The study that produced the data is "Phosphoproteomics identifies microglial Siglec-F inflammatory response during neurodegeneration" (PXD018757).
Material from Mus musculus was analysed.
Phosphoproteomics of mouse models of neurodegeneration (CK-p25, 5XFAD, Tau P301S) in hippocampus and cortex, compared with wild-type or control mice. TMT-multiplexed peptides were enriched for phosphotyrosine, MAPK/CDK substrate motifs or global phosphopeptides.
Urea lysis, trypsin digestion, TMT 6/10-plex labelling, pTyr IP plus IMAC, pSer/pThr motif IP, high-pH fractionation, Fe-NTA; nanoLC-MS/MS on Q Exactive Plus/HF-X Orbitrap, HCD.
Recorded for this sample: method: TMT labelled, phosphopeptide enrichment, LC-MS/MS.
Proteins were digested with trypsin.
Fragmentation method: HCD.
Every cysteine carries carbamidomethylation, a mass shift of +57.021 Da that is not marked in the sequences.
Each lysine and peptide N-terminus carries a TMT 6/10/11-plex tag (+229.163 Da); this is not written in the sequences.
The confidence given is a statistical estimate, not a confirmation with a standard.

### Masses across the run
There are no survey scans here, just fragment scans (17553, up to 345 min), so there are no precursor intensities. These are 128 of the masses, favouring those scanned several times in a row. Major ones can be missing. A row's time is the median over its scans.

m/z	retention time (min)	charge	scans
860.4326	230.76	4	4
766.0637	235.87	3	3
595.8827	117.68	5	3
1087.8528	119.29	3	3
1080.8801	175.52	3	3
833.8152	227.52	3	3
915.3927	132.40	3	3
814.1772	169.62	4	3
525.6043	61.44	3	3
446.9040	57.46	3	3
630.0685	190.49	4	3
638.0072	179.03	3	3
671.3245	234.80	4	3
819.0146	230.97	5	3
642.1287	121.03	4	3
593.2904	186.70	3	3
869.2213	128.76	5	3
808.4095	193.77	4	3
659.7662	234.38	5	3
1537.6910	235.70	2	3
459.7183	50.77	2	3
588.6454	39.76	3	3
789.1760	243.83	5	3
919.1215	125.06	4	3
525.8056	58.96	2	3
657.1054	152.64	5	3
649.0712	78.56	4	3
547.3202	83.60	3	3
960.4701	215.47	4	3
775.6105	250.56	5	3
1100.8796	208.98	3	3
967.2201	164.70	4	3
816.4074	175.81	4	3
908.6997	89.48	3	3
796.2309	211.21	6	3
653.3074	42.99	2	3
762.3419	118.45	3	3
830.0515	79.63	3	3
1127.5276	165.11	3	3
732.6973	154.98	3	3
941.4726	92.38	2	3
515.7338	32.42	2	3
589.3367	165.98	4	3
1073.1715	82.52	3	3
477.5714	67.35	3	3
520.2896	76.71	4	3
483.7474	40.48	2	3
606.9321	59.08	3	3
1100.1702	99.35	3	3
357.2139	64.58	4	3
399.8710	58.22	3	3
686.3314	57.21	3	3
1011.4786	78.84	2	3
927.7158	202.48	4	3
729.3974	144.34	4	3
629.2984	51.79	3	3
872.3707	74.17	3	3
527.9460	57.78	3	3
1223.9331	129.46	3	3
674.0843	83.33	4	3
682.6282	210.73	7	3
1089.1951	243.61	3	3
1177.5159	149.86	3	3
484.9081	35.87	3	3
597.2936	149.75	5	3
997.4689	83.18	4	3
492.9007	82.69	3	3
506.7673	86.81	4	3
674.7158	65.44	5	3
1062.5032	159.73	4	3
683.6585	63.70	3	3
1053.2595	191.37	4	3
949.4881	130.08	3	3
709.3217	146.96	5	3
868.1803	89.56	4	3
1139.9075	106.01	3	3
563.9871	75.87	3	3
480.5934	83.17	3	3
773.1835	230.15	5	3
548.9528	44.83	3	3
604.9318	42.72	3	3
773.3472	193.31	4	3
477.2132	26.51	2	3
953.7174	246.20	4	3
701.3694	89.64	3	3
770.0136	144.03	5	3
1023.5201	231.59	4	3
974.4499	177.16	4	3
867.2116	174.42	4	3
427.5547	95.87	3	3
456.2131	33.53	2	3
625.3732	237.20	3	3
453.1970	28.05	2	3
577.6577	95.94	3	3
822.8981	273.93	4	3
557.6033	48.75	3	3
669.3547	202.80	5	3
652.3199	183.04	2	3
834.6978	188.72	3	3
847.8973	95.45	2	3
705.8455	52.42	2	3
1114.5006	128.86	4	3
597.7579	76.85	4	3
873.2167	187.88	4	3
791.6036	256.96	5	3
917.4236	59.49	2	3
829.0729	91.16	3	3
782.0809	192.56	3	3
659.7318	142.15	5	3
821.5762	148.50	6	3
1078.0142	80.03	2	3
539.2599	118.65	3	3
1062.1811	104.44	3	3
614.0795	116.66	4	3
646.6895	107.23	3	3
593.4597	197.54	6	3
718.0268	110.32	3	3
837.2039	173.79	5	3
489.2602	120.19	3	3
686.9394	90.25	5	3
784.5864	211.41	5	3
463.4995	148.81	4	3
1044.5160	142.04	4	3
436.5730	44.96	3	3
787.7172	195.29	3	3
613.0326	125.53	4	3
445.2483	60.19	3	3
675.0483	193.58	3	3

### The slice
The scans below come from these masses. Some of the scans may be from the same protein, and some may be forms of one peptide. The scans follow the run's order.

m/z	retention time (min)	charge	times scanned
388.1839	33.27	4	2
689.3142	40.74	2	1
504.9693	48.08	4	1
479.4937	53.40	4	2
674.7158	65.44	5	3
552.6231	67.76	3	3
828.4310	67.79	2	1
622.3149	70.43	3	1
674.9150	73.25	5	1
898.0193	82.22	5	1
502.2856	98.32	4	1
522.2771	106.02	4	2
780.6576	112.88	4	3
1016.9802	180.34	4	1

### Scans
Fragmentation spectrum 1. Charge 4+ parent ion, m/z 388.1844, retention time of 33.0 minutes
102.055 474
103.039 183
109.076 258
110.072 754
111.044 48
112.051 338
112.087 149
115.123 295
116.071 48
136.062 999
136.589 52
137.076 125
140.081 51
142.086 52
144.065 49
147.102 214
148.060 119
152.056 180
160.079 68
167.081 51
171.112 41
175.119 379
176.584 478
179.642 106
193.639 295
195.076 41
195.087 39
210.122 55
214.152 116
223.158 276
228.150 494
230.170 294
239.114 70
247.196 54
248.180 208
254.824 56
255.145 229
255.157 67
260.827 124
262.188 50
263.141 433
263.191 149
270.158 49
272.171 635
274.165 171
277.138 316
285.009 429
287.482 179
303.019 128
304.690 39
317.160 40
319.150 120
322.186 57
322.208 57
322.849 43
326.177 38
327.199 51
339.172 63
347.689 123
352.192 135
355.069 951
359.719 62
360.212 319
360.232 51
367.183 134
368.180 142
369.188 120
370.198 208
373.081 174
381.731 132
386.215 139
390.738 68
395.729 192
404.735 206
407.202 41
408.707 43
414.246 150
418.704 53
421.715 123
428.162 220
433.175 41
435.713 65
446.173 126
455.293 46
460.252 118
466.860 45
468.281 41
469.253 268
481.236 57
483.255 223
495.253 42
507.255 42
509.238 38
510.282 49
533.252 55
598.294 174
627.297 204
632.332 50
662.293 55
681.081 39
Best hit: RS(ph)PTHEM(ox)NPR, probability 98%
Protein: Opalin (Opalin, Q7M750)
Fragment assignments:
175.12 → y1
272.17 → y2
136.59 → y2++
386.22 → y3
533.25 → y4
662.29 → y5
193.64 → b1++
277.14 → b2++
509.24 → b6++
255.15 → y2-NH3
369.19 → y3-NH3
469.25 → y4-CH4SO
598.29 → y5-CH4SO
455.29 → b2-H3PO4
228.15 → b2-H3PO4++
327.20 → b4-H3PO4++
367.18 → b4-H2O++
395.73 → b5-H3PO4++
435.71 → b5-H2O++
460.25 → b6-H3PO4++
102.06 → imm E
110.07 → imm H
112.09 → imm R-NH3
230.17 → intact tag

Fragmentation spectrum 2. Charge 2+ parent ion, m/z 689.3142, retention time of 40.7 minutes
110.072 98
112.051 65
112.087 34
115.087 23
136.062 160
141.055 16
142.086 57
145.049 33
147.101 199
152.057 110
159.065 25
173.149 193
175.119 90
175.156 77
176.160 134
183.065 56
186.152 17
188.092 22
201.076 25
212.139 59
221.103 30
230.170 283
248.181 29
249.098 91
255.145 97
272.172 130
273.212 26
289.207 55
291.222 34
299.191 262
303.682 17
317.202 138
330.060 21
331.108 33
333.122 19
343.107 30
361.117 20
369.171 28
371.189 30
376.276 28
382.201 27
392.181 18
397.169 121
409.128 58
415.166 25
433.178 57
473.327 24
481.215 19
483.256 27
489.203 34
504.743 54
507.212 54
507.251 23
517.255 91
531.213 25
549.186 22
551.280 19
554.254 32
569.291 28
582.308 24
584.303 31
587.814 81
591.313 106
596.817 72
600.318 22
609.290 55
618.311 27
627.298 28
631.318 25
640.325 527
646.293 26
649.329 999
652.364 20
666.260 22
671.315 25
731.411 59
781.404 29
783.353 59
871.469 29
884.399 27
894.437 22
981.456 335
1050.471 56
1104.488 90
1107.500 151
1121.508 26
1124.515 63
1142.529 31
Best hit: S(ph)PTHEMNPR, probability 99%
Protein: Opalin (Opalin, Q7M750)
Fragment assignments:
175.12 → y1
272.17 → y2
517.26 → y4
646.29 → y5
783.35 → y6
392.18 → y6++
884.40 → y7
981.46 → y8
397.17 → b1
255.15 → y2-NH3
382.20 → b5-H3PO4++
894.44 → b6-H3PO4
504.74 → b7-H3PO4++
369.17 → a1
640.33 → precursor-H3PO4++
110.07 → imm H
112.09 → imm R-NH3
230.17 → intact tag

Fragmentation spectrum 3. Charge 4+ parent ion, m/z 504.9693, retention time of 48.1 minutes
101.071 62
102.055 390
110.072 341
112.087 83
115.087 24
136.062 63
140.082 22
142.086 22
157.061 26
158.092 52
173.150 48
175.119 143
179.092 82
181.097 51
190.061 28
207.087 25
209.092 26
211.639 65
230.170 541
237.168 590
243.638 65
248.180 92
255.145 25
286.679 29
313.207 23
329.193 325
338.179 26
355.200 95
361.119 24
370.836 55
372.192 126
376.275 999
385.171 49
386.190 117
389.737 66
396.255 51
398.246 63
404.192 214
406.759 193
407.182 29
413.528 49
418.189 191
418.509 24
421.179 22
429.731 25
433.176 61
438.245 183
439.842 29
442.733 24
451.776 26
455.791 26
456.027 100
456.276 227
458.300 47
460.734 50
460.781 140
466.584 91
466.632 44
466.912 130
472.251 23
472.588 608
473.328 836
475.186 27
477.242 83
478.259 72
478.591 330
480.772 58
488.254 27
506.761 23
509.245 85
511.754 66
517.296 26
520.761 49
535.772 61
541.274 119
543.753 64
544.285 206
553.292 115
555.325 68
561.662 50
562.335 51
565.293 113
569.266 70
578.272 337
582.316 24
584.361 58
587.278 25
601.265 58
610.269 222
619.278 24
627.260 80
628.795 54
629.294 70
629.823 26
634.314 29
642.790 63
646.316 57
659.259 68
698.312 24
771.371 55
Best hit: M(ox)HDS(ph)HLS(ph)SDEPK, probability 60%; M(ox)HDS(ph)HLSS(ph)DEPK, probability 35%
The doubt is over which residue is modified.
Protein: Excitatory amino acid transporter 2 (Slc1a2, P43006)
Fragment assignments, assuming the first:
376.28 → y1
473.33 → y2
237.17 → y2++
629.29 → b3
584.36 → y3-H2O
565.29 → b3-CH4SO
698.31 → b4-H3PO4
418.19 → b5-H3PO4++
659.26 → b9-H3PO4++
102.06 → imm E
110.07 → imm H
230.17 → intact tag

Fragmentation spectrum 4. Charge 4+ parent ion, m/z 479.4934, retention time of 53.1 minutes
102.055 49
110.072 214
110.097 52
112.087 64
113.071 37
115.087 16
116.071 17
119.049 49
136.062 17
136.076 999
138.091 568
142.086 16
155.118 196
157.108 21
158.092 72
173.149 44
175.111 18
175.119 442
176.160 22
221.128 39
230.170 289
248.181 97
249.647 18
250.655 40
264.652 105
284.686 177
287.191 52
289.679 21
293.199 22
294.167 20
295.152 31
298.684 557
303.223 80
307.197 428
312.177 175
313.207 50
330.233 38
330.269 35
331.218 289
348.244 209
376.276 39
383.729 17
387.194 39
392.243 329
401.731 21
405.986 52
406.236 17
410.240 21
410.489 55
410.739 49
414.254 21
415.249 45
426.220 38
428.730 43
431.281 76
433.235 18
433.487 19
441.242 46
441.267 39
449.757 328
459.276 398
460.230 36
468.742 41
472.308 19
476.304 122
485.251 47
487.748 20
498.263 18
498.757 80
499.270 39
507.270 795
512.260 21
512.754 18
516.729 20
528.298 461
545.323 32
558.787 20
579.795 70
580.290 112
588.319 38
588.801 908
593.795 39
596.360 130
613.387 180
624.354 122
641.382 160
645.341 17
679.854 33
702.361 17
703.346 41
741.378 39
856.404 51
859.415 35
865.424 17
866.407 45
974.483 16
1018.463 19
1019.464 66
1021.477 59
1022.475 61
Best hit: TQS(ph)IYDDKNHR, probability 99%
Protein: Excitatory amino acid transporter 2 (Slc1a2, P43006)
Fragment assignments:
175.12 → y1
312.18 → y2
426.22 → y3
392.24 → y4++
449.76 → y5++
507.27 → y6++
588.80 → y7++
645.34 → y8++
331.22 → b1
459.28 → b2
157.11 → y1-H2O
158.09 → y1-NH3
294.17 → y2-H2O
295.15 → y2-NH3
383.73 → y4-NH3++
441.24 → y5-NH3++
498.26 → y6-H2O++
498.76 → y6-NH3++
579.80 → y7-H2O++
580.29 → y7-NH3++
679.85 → y9-H3PO4++
441.27 → b2-H2O
528.30 → b3-H3PO4
641.38 → b4-H3PO4
303.22 → a1
431.28 → a2
472.31 → int(KN)
588.32 → int(DDK)
702.36 → int(DDKN)
110.07 → imm H
112.09 → imm R-NH3
136.08 → imm Y
230.17 → intact tag

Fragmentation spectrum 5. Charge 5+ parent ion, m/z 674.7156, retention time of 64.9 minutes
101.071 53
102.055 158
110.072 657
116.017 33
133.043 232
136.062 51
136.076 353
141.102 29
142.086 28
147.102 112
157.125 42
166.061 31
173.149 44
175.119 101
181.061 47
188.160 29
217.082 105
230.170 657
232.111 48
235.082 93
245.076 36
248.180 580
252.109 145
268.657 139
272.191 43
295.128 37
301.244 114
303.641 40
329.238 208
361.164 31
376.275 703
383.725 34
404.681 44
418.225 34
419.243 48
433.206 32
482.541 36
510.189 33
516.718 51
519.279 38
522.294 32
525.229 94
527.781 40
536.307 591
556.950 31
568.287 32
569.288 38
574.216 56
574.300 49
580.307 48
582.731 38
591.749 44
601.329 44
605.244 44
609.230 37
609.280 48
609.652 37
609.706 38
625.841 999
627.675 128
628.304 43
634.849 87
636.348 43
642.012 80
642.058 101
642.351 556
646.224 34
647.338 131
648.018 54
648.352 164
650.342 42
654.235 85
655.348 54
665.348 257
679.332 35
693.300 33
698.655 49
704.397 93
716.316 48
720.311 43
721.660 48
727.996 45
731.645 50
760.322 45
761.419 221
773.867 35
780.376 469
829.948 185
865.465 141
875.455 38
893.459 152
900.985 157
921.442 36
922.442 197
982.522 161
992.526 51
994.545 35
Best hit: NHRES(ph)NSNQCVYAAHNSVVIDECK, probability 50%; NHRESNSNQCVYAAHNS(ph)VVIDECK, probability 20%; NHRESNS(ph)NQCVYAAHNSVVIDECK, probability 20%
The doubt is over which residue is modified.
Protein: Excitatory amino acid transporter 2 (Slc1a2, P43006)
Fragment assignments, assuming the first:
376.28 → y1
536.31 → y2
268.66 → y2++
665.35 → y3
780.38 → y4
893.46 → y5
992.53 → y6
693.30 → b15+++
760.32 → b17+++
519.28 → y2-NH3
647.34 → y3-H2O
875.46 → y5-H2O
418.23 → b5-H3PO4++
101.07 → imm Q
102.06 → imm E
110.07 → imm H
133.04 → imm C(cam)
136.08 → imm Y
230.17 → intact tag

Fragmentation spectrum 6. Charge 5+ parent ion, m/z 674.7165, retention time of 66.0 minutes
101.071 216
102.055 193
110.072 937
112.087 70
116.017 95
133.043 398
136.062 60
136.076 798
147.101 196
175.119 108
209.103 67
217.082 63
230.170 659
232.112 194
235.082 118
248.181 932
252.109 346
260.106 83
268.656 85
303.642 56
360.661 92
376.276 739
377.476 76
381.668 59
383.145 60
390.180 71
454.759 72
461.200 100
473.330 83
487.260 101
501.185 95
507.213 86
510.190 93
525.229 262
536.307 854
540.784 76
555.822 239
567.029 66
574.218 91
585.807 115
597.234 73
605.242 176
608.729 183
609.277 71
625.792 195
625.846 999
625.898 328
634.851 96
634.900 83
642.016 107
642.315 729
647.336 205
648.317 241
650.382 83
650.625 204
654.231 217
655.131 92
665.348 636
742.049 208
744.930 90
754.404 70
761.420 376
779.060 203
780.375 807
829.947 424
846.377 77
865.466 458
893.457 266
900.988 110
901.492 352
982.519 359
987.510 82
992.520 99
Best hit: NHRESNS(ph)NQCVYAAHNSVVIDECK, probability 40%; NHRES(ph)NSNQCVYAAHNSVVIDECK, probability 30%; NHRESNSNQCVYAAHNS(ph)VVIDECK, probability 15%
The doubt is over which residue is modified.
Protein: Excitatory amino acid transporter 2 (Slc1a2, P43006)
Fragment assignments, assuming the first:
376.28 → y1
536.31 → y2
268.66 → y2++
665.35 → y3
780.38 → y4
893.46 → y5
992.52 → y6
647.34 → y3-H2O
648.32 → y3-NH3
101.07 → imm Q
102.06 → imm E
110.07 → imm H
112.09 → imm R-NH3
133.04 → imm C(cam)
136.08 → imm Y
230.17 → intact tag

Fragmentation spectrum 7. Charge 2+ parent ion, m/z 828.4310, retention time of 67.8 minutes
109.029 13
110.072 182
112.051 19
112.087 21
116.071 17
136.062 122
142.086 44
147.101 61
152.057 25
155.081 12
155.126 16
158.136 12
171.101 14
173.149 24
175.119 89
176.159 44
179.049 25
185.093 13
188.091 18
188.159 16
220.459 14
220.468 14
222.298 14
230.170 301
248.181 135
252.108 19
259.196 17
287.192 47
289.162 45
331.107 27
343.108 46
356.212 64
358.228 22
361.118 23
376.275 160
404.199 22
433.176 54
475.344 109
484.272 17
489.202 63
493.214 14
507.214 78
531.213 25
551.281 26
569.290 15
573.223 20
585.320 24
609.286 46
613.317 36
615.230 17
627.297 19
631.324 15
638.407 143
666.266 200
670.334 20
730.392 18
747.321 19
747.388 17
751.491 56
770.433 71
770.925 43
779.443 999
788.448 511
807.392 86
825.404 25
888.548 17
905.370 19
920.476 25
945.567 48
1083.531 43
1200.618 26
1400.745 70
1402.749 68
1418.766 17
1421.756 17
Best hit: GS(ph)QEGHIYVK, probability 99%
Protein: Opalin (Opalin, Q7M750)
Fragment assignments:
376.28 → y1
475.34 → y2
638.41 → y3
751.49 → y4
888.55 → y5
945.57 → y6
287.19 → b1
905.37 → b6
356.21 → b2-H3PO4
484.27 → b3-H3PO4
613.32 → b4-H3PO4
670.33 → b5-H3PO4
807.39 → b6-H3PO4
404.20 → b6-H3PO4++
920.48 → b7-H3PO4
1083.53 → b8-H3PO4
259.20 → a1
779.44 → precursor-H3PO4++
110.07 → imm H
230.17 → intact tag

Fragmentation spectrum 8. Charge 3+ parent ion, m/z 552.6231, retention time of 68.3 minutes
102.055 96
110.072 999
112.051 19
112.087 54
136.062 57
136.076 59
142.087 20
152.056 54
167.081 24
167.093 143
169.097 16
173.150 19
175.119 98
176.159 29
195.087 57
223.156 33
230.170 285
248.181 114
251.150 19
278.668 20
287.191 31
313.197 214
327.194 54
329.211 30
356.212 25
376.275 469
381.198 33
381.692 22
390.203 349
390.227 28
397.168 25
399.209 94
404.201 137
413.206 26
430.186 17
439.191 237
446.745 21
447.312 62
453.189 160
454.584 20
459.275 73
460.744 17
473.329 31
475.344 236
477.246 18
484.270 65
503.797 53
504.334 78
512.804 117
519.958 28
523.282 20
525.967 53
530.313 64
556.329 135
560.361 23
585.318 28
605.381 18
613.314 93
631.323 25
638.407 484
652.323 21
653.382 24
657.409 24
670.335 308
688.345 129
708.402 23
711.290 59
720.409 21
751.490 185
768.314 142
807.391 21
The same neutral mass as scan 7, in a different charge state. Shared peaks include scan 7's b1, y1, y2, y3 and y4.
Best hit: GS(ph)QEGHIYVK, probability 99%
Protein: Opalin (Opalin, Q7M750)
Fragment assignments:
376.28 → y1
475.34 → y2
638.41 → y3
751.49 → y4
287.19 → b1
711.29 → b4
768.31 → b5
453.19 → b6++
356.21 → b2-H3PO4
484.27 → b3-H3PO4
613.31 → b4-H3PO4
670.34 → b5-H3PO4
807.39 → b6-H3PO4
404.20 → b6-H3PO4++
460.74 → b7-H3PO4++
167.09 → int(GH-CO)
195.09 → int(GH)
223.16 → int(HI-CO)
251.15 → int(HI)
102.06 → imm E
110.07 → imm H
136.08 → imm Y
230.17 → intact tag

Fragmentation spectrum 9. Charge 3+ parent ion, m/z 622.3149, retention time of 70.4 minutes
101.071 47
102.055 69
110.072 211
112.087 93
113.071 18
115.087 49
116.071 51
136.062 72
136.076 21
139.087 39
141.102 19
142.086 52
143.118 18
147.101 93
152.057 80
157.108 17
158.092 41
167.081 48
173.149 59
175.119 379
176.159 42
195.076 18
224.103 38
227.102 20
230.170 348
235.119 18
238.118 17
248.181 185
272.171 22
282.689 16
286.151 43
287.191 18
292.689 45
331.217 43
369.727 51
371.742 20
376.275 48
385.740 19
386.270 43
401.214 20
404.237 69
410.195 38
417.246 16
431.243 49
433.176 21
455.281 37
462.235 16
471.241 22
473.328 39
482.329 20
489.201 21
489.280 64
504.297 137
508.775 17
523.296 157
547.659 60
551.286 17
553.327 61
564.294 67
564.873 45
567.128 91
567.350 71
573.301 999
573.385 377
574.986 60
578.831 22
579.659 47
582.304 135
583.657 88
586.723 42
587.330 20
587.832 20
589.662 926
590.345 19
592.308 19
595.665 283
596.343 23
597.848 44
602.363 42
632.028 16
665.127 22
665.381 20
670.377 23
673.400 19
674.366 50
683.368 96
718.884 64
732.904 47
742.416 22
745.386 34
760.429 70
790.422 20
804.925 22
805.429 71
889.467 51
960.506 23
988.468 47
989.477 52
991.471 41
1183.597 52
Best hit: TPRPGS(ph)AESALSVQR, probability 90%
Protein: Palmitoyltransferase ZDHHC8 (Zdhhc8, Q5Y5T5)
Fragment assignments:
175.12 → y1
489.28 → y4
602.36 → y5
673.40 → y6
760.43 → y7
889.47 → y8
960.51 → y9
331.22 → b1
292.69 → b3++
369.73 → b5++
157.11 → y1-H2O
158.09 → y1-NH3
286.15 → y2-NH3
742.42 → y7-H2O
1183.60 → y12-H3PO4
592.31 → y12-H3PO4++
718.88 → y14-H3PO4++
567.35 → b3-NH3
404.24 → b6-H3PO4++
683.37 → b12-H3PO4++
732.90 → b13-H3PO4++
589.66 → precursor-H3PO4+++
101.07 → imm Q
102.06 → imm E
112.09 → imm R-NH3
230.17 → intact tag

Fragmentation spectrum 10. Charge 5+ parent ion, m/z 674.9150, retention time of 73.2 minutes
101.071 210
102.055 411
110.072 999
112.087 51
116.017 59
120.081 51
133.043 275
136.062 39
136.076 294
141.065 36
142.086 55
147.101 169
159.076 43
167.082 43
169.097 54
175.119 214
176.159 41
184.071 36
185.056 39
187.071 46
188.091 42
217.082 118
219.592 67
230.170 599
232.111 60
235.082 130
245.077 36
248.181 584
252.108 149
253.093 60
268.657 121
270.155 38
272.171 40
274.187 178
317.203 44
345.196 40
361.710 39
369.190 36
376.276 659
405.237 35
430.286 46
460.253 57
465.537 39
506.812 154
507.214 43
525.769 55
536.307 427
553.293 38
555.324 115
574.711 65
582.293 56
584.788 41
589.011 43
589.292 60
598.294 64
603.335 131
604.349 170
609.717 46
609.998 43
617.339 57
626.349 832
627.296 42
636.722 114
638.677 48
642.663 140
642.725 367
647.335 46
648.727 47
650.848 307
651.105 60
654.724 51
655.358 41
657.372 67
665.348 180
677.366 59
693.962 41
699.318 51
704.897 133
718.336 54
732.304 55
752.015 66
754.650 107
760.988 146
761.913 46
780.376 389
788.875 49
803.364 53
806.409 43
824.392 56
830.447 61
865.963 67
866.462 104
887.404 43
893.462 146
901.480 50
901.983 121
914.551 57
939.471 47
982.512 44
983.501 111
Best hit: N(deam)HRESNSNQCVY(ph)AAHNSVVIDECK, probability 30%; NHRESNSNQCVYAAHNS(ph)VVIDECK via the M+1 peak, probability 25%
Protein: Excitatory amino acid transporter 2 (Slc1a2, P43006), if the peptide is right
Fragment assignments, assuming the first:
376.28 → y1
536.31 → y2
268.66 → y2++
665.35 → y3
780.38 → y4
893.46 → y5
345.20 → b1
647.34 → y3-H2O
317.20 → a1
101.07 → imm Q
102.06 → imm E
110.07 → imm H
112.09 → imm R-NH3
133.04 → imm C(cam)
136.08 → imm Y
230.17 → intact tag

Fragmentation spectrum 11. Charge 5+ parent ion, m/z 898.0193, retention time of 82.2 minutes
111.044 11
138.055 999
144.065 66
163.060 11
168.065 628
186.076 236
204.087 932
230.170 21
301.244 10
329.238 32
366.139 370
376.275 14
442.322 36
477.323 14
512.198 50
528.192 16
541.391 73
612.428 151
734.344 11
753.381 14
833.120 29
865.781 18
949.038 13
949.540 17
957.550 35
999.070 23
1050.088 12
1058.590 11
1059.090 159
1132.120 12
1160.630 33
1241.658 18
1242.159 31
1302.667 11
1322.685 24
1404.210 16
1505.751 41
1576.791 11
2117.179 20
Best hit: VLVAPPSEEANTTK, glycosylated (about 2571 Da of glycan, composition uncertain), taking the precursor as the M+1 isotope peak, probability 90%
Protein: Excitatory amino acid transporter 2 (Slc1a2, P43006)
Fragment assignments:
376.28 → y1
477.32 → y2
1302.67 → y10
329.24 → b1
442.32 → b2
541.39 → b3
612.43 → b4
301.24 → a1
138.06 → HexNAc fragment oxonium
144.07 → HexNAc fragment oxonium
168.07 → HexNAc-2H2O oxonium
186.08 → HexNAc-H2O oxonium
204.09 → HexNAc oxonium
366.14 → HexHexNAc oxonium
512.20 → HexHexNAcFuc oxonium
528.19 → Hex2HexNAc oxonium
957.55 → Y0++
1059.09 → Y1++
1132.12 → Y1+Fuc++
1160.63 → Y2++
1241.66 → Y3++
1322.69 → Y4++
2117.18 → Y1
230.17 → intact tag
1242.16 → Y3++ iso1

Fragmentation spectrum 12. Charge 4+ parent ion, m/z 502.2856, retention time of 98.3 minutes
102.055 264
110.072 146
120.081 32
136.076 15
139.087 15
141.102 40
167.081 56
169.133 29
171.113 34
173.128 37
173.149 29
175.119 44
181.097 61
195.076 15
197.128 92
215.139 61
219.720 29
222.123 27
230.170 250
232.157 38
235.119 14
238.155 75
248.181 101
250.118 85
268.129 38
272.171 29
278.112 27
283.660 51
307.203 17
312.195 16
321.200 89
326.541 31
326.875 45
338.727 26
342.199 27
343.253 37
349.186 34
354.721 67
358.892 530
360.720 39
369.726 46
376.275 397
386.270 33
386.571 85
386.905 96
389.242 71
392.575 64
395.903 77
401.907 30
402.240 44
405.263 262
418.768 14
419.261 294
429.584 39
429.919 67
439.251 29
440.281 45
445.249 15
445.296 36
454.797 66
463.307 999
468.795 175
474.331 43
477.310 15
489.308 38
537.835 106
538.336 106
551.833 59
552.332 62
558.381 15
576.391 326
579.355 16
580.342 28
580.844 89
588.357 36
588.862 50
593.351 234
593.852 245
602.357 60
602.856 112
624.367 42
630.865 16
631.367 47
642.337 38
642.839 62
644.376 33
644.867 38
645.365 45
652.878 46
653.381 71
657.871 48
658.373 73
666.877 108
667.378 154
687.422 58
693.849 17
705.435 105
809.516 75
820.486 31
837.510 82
Best hit: RAPSPVVS(ph)PTELSK, probability 95%
Protein: SH3 and multiple ankyrin repeat domains protein 2 (Shank2, Q80Z38)
Fragment assignments:
376.28 → y1
463.31 → y2
232.16 → y2++
576.39 → y3
705.44 → y4
386.27 → b1
321.20 → b4++
369.73 → b5++
837.51 → b6
419.26 → b6++
468.80 → b7++
445.30 → y2-H2O
558.38 → y3-H2O
687.42 → y4-H2O
440.28 → b2-NH3
624.37 → b4-NH3
312.20 → b4-H2O++
360.72 → b5-H2O++
820.49 → b6-NH3
551.83 → b9-H3PO4++
602.36 → b10-H3PO4++
642.34 → b10-H2O++
666.88 → b11-H3PO4++
809.52 → a6
102.06 → imm E
230.17 → intact tag
552.33 → b9-H3PO4++ iso1
667.38 → b11-H3PO4++ iso1

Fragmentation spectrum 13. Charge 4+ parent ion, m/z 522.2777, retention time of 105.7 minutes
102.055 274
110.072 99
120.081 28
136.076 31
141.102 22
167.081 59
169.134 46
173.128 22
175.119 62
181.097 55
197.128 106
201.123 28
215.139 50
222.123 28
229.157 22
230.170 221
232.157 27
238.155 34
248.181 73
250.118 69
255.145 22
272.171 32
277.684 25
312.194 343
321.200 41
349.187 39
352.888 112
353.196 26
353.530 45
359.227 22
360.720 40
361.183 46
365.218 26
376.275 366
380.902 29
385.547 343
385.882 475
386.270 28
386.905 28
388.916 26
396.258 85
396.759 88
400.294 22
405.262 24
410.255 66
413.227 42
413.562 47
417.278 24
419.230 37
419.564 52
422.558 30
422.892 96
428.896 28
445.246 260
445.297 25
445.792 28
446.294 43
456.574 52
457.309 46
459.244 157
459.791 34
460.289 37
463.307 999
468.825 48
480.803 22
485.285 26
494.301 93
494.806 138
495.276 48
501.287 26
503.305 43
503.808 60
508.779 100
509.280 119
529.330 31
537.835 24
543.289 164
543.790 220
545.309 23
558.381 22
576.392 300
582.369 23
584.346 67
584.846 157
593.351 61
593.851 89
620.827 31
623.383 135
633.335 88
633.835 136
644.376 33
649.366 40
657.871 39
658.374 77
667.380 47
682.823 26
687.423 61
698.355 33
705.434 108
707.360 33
Against scan 12, the neutral mass is about 79.97 Da heavier. Shared peaks include that scan's b1, y1, y2, y2++, y3 and y4. Shifted by that mass, divided by the ion's charge: that scan's b4++ to 361.18, b6++ to 459.24, b7++ to 508.78.
Best hit: RAPS(ph)PVVS(ph)PTELSK, probability 90%; RAPS(ph)PVVSPT(ph)ELSK, probability 5%
The doubt is over which residue is modified.
Protein: SH3 and multiple ankyrin repeat domains protein 2 (Shank2, Q80Z38)
Fragment assignments, assuming the first:
376.28 → y1
463.31 → y2
232.16 → y2++
576.39 → y3
705.43 → y4
386.27 → b1
457.31 → b2
229.16 → b2++
277.68 → b3++
361.18 → b4++
459.24 → b6++
508.78 → b7++
445.30 → y2-H2O
558.38 → y3-H2O
687.42 → y4-H2O
623.38 → b4-H3PO4
312.19 → b4-H3PO4++
360.72 → b5-H3PO4++
410.26 → b6-H3PO4++
459.79 → b7-H3PO4++
543.29 → b8-H3PO4++
102.06 → imm E
230.17 → intact tag
460.29 → b7-H3PO4++ iso1
509.28 → b7++ iso1
543.79 → b8-H3PO4++ iso1

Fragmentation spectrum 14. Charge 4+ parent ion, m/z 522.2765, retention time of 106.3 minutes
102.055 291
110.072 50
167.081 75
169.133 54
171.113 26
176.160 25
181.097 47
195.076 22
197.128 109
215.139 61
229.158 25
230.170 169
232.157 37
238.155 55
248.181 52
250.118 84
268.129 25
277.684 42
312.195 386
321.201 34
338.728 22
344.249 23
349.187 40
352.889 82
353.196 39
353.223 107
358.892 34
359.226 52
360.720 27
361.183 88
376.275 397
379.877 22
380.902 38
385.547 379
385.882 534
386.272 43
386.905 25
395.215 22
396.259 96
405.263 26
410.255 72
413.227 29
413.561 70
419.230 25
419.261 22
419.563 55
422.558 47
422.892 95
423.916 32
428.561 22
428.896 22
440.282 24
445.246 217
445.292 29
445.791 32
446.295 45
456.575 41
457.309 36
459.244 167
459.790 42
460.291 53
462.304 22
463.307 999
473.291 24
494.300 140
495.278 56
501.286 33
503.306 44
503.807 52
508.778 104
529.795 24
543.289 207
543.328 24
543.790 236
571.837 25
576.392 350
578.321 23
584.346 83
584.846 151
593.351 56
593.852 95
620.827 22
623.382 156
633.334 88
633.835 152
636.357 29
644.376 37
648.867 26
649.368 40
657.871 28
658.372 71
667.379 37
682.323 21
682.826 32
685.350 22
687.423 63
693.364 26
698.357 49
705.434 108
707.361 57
Same precursor as scan 13. The peaks in common include scan 13's b4++, b6++, b7++, y1, y2, y2++, y3 and y4.
Best hit: RAPS(ph)PVVS(ph)PTELSK, probability 95%
Protein: SH3 and multiple ankyrin repeat domains protein 2 (Shank2, Q80Z38)
Fragment assignments:
376.28 → y1
463.31 → y2
232.16 → y2++
576.39 → y3
705.43 → y4
353.22 → y4++
386.27 → b1
457.31 → b2
229.16 → b2++
277.68 → b3++
361.18 → b4++
459.24 → b6++
508.78 → b7++
445.29 → y2-H2O
687.42 → y4-H2O
440.28 → b2-NH3
623.38 → b4-H3PO4
312.20 → b4-H3PO4++
360.72 → b5-H3PO4++
410.26 → b6-H3PO4++
459.79 → b7-H3PO4++
543.29 → b8-H3PO4++
682.32 → b10-H2O++
169.13 → int(PV-CO)
197.13 → int(PV)
102.06 → imm E
230.17 → intact tag
543.79 → b8-H3PO4++ iso1
682.83 → b10-H2O++ iso1

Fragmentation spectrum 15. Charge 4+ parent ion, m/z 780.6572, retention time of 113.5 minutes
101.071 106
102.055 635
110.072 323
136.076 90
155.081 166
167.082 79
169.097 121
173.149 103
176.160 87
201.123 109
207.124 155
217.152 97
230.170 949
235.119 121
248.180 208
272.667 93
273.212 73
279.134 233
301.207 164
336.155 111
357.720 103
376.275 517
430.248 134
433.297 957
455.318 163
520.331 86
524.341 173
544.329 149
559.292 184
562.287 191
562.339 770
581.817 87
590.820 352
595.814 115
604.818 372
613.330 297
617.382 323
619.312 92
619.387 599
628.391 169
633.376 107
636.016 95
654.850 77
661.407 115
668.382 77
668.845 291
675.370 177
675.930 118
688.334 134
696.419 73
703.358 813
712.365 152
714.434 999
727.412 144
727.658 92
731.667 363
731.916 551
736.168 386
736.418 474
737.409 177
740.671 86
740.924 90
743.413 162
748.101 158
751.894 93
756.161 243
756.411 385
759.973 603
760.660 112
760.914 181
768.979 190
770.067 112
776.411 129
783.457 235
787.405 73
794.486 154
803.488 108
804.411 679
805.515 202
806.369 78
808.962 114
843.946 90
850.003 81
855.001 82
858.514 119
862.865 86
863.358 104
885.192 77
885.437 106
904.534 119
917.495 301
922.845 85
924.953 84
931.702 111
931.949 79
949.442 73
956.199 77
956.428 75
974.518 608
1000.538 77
Best hit: ACTLELGPHQS(ph)PALPKS(ph)PPGSK, probability 98%
Protein: FERM, ARHGEF and pleckstrin domain-containing protein 1 (Farp1, F8VPU2)
Fragment assignments:
376.28 → y1
520.33 → y3
617.38 → y4
714.43 → y5
357.72 → y5++
668.38 → y8++
808.96 → y11++
301.21 → b1
562.29 → b3
675.37 → b4
804.41 → b5
917.50 → b6
974.52 → b7
604.82 → b9++
668.85 → b10++
696.42 → y5-H2O
783.46 → y6-H3PO4
619.39 → y8-H3PO4++
675.93 → y9-H3PO4++
759.97 → y11-H3PO4++
595.81 → b9-H2O++
703.36 → b11-H3PO4++
787.41 → b13-H3PO4++
843.95 → b14-H3PO4++
273.21 → a1
756.16 → precursor-H3PO4++++
101.07 → imm Q
102.06 → imm E
110.07 → imm H
230.17 → intact tag
756.41 → precursor-H3PO4++++ iso1

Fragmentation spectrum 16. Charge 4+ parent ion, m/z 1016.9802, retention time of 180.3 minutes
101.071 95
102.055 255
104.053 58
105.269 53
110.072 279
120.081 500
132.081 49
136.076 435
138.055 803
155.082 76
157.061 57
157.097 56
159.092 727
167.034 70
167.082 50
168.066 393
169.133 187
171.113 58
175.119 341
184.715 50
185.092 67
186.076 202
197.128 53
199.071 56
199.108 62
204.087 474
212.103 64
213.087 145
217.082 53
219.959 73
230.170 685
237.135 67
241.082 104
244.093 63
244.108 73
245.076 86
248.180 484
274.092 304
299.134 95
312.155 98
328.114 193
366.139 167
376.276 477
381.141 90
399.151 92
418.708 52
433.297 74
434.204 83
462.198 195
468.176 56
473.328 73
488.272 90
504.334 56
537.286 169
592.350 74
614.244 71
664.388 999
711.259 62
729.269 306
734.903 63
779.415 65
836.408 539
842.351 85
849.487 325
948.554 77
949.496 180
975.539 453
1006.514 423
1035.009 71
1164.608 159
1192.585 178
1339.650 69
Best hit: GSYNGQIGWFPSNY(ph)VTEEGDSPLGDHVGSLSEK, probability 40%; GSYNGQIGWFPSNYVTEEGDS(ph)PLGDHVGSLSEK, probability 35%; GSYNGQIGWFPS(ph)NYVTEEGDSPLGDHVGSLSEK, probability 10%; GSYNGQIGWFPSNYVT(ph)EEGDSPLGDHVGSLSEK, probability 5%
The doubt is over which residue is modified.
Protein: SH2/SH3 adapter protein Nck1 (Nck1, Q99M51)
Fragment assignments, assuming the first:
376.28 → y1
592.35 → y3
849.49 → y6
948.55 → y7
537.29 → b3
836.41 → b6
949.50 → b7
1006.51 → b8
1192.59 → b9
1339.65 → b10
299.13 → int(PSN)
101.07 → imm Q
102.06 → imm E
110.07 → imm H
120.08 → imm F
136.08 → imm Y
159.09 → imm W
230.17 → intact tag

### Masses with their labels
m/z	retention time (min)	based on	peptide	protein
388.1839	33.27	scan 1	RS(ph)PTHEM(ox)NPR	Opalin
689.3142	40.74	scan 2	S(ph)PTHEMNPR	Opalin
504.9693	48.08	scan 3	M(ox)HDS(ph)HLS(ph)SDEPK (site uncertain)	Slc1a2
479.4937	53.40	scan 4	TQS(ph)IYDDKNHR	Slc1a2
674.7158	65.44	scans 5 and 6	NHRES(ph)NSNQCVYAAHNSVVIDECK (site uncertain)	Slc1a2
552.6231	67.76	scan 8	GS(ph)QEGHIYVK	Opalin
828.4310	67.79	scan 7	GS(ph)QEGHIYVK	Opalin
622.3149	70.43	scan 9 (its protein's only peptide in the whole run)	TPRPGS(ph)AESALSVQR	Zdhhc8 (rests on one peptide)
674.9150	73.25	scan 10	N(deam)HRESNSNQCVY(ph)AAHNSVVIDECK (only a guess)	Slc1a2, if the peptide is right
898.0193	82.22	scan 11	VLVAPPSEEANTTK carrying about 2571 Da of N-glycan of unsettled composition, taking the precursor as the M+1 isotope peak	Slc1a2
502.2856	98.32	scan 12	RAPSPVVS(ph)PTELSK	Shank2
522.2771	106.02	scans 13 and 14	RAPS(ph)PVVS(ph)PTELSK	Shank2
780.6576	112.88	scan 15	ACTLELGPHQS(ph)PALPKS(ph)PPGSK	Farp1
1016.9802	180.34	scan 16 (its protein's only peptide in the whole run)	GSYNGQIGWFPSNY(ph)VTEEGDSPLGDHVGSLSEK (site uncertain)	Nck1 (rests on one peptide)

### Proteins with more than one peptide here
- Scans 1, 2, 7 and 8: 3 peptides of Opalin (Opalin, Q7M750). These scans cover residues 89-108 of its 143 residues.
- Scans 3, 4, 5, 6 and 11: 4 peptides of Excitatory amino acid transporter 2 (Slc1a2, P43006). These scans cover residues 18-29, 195-208 and 518-549 of its 572 residues. Scan 10 may belong here too.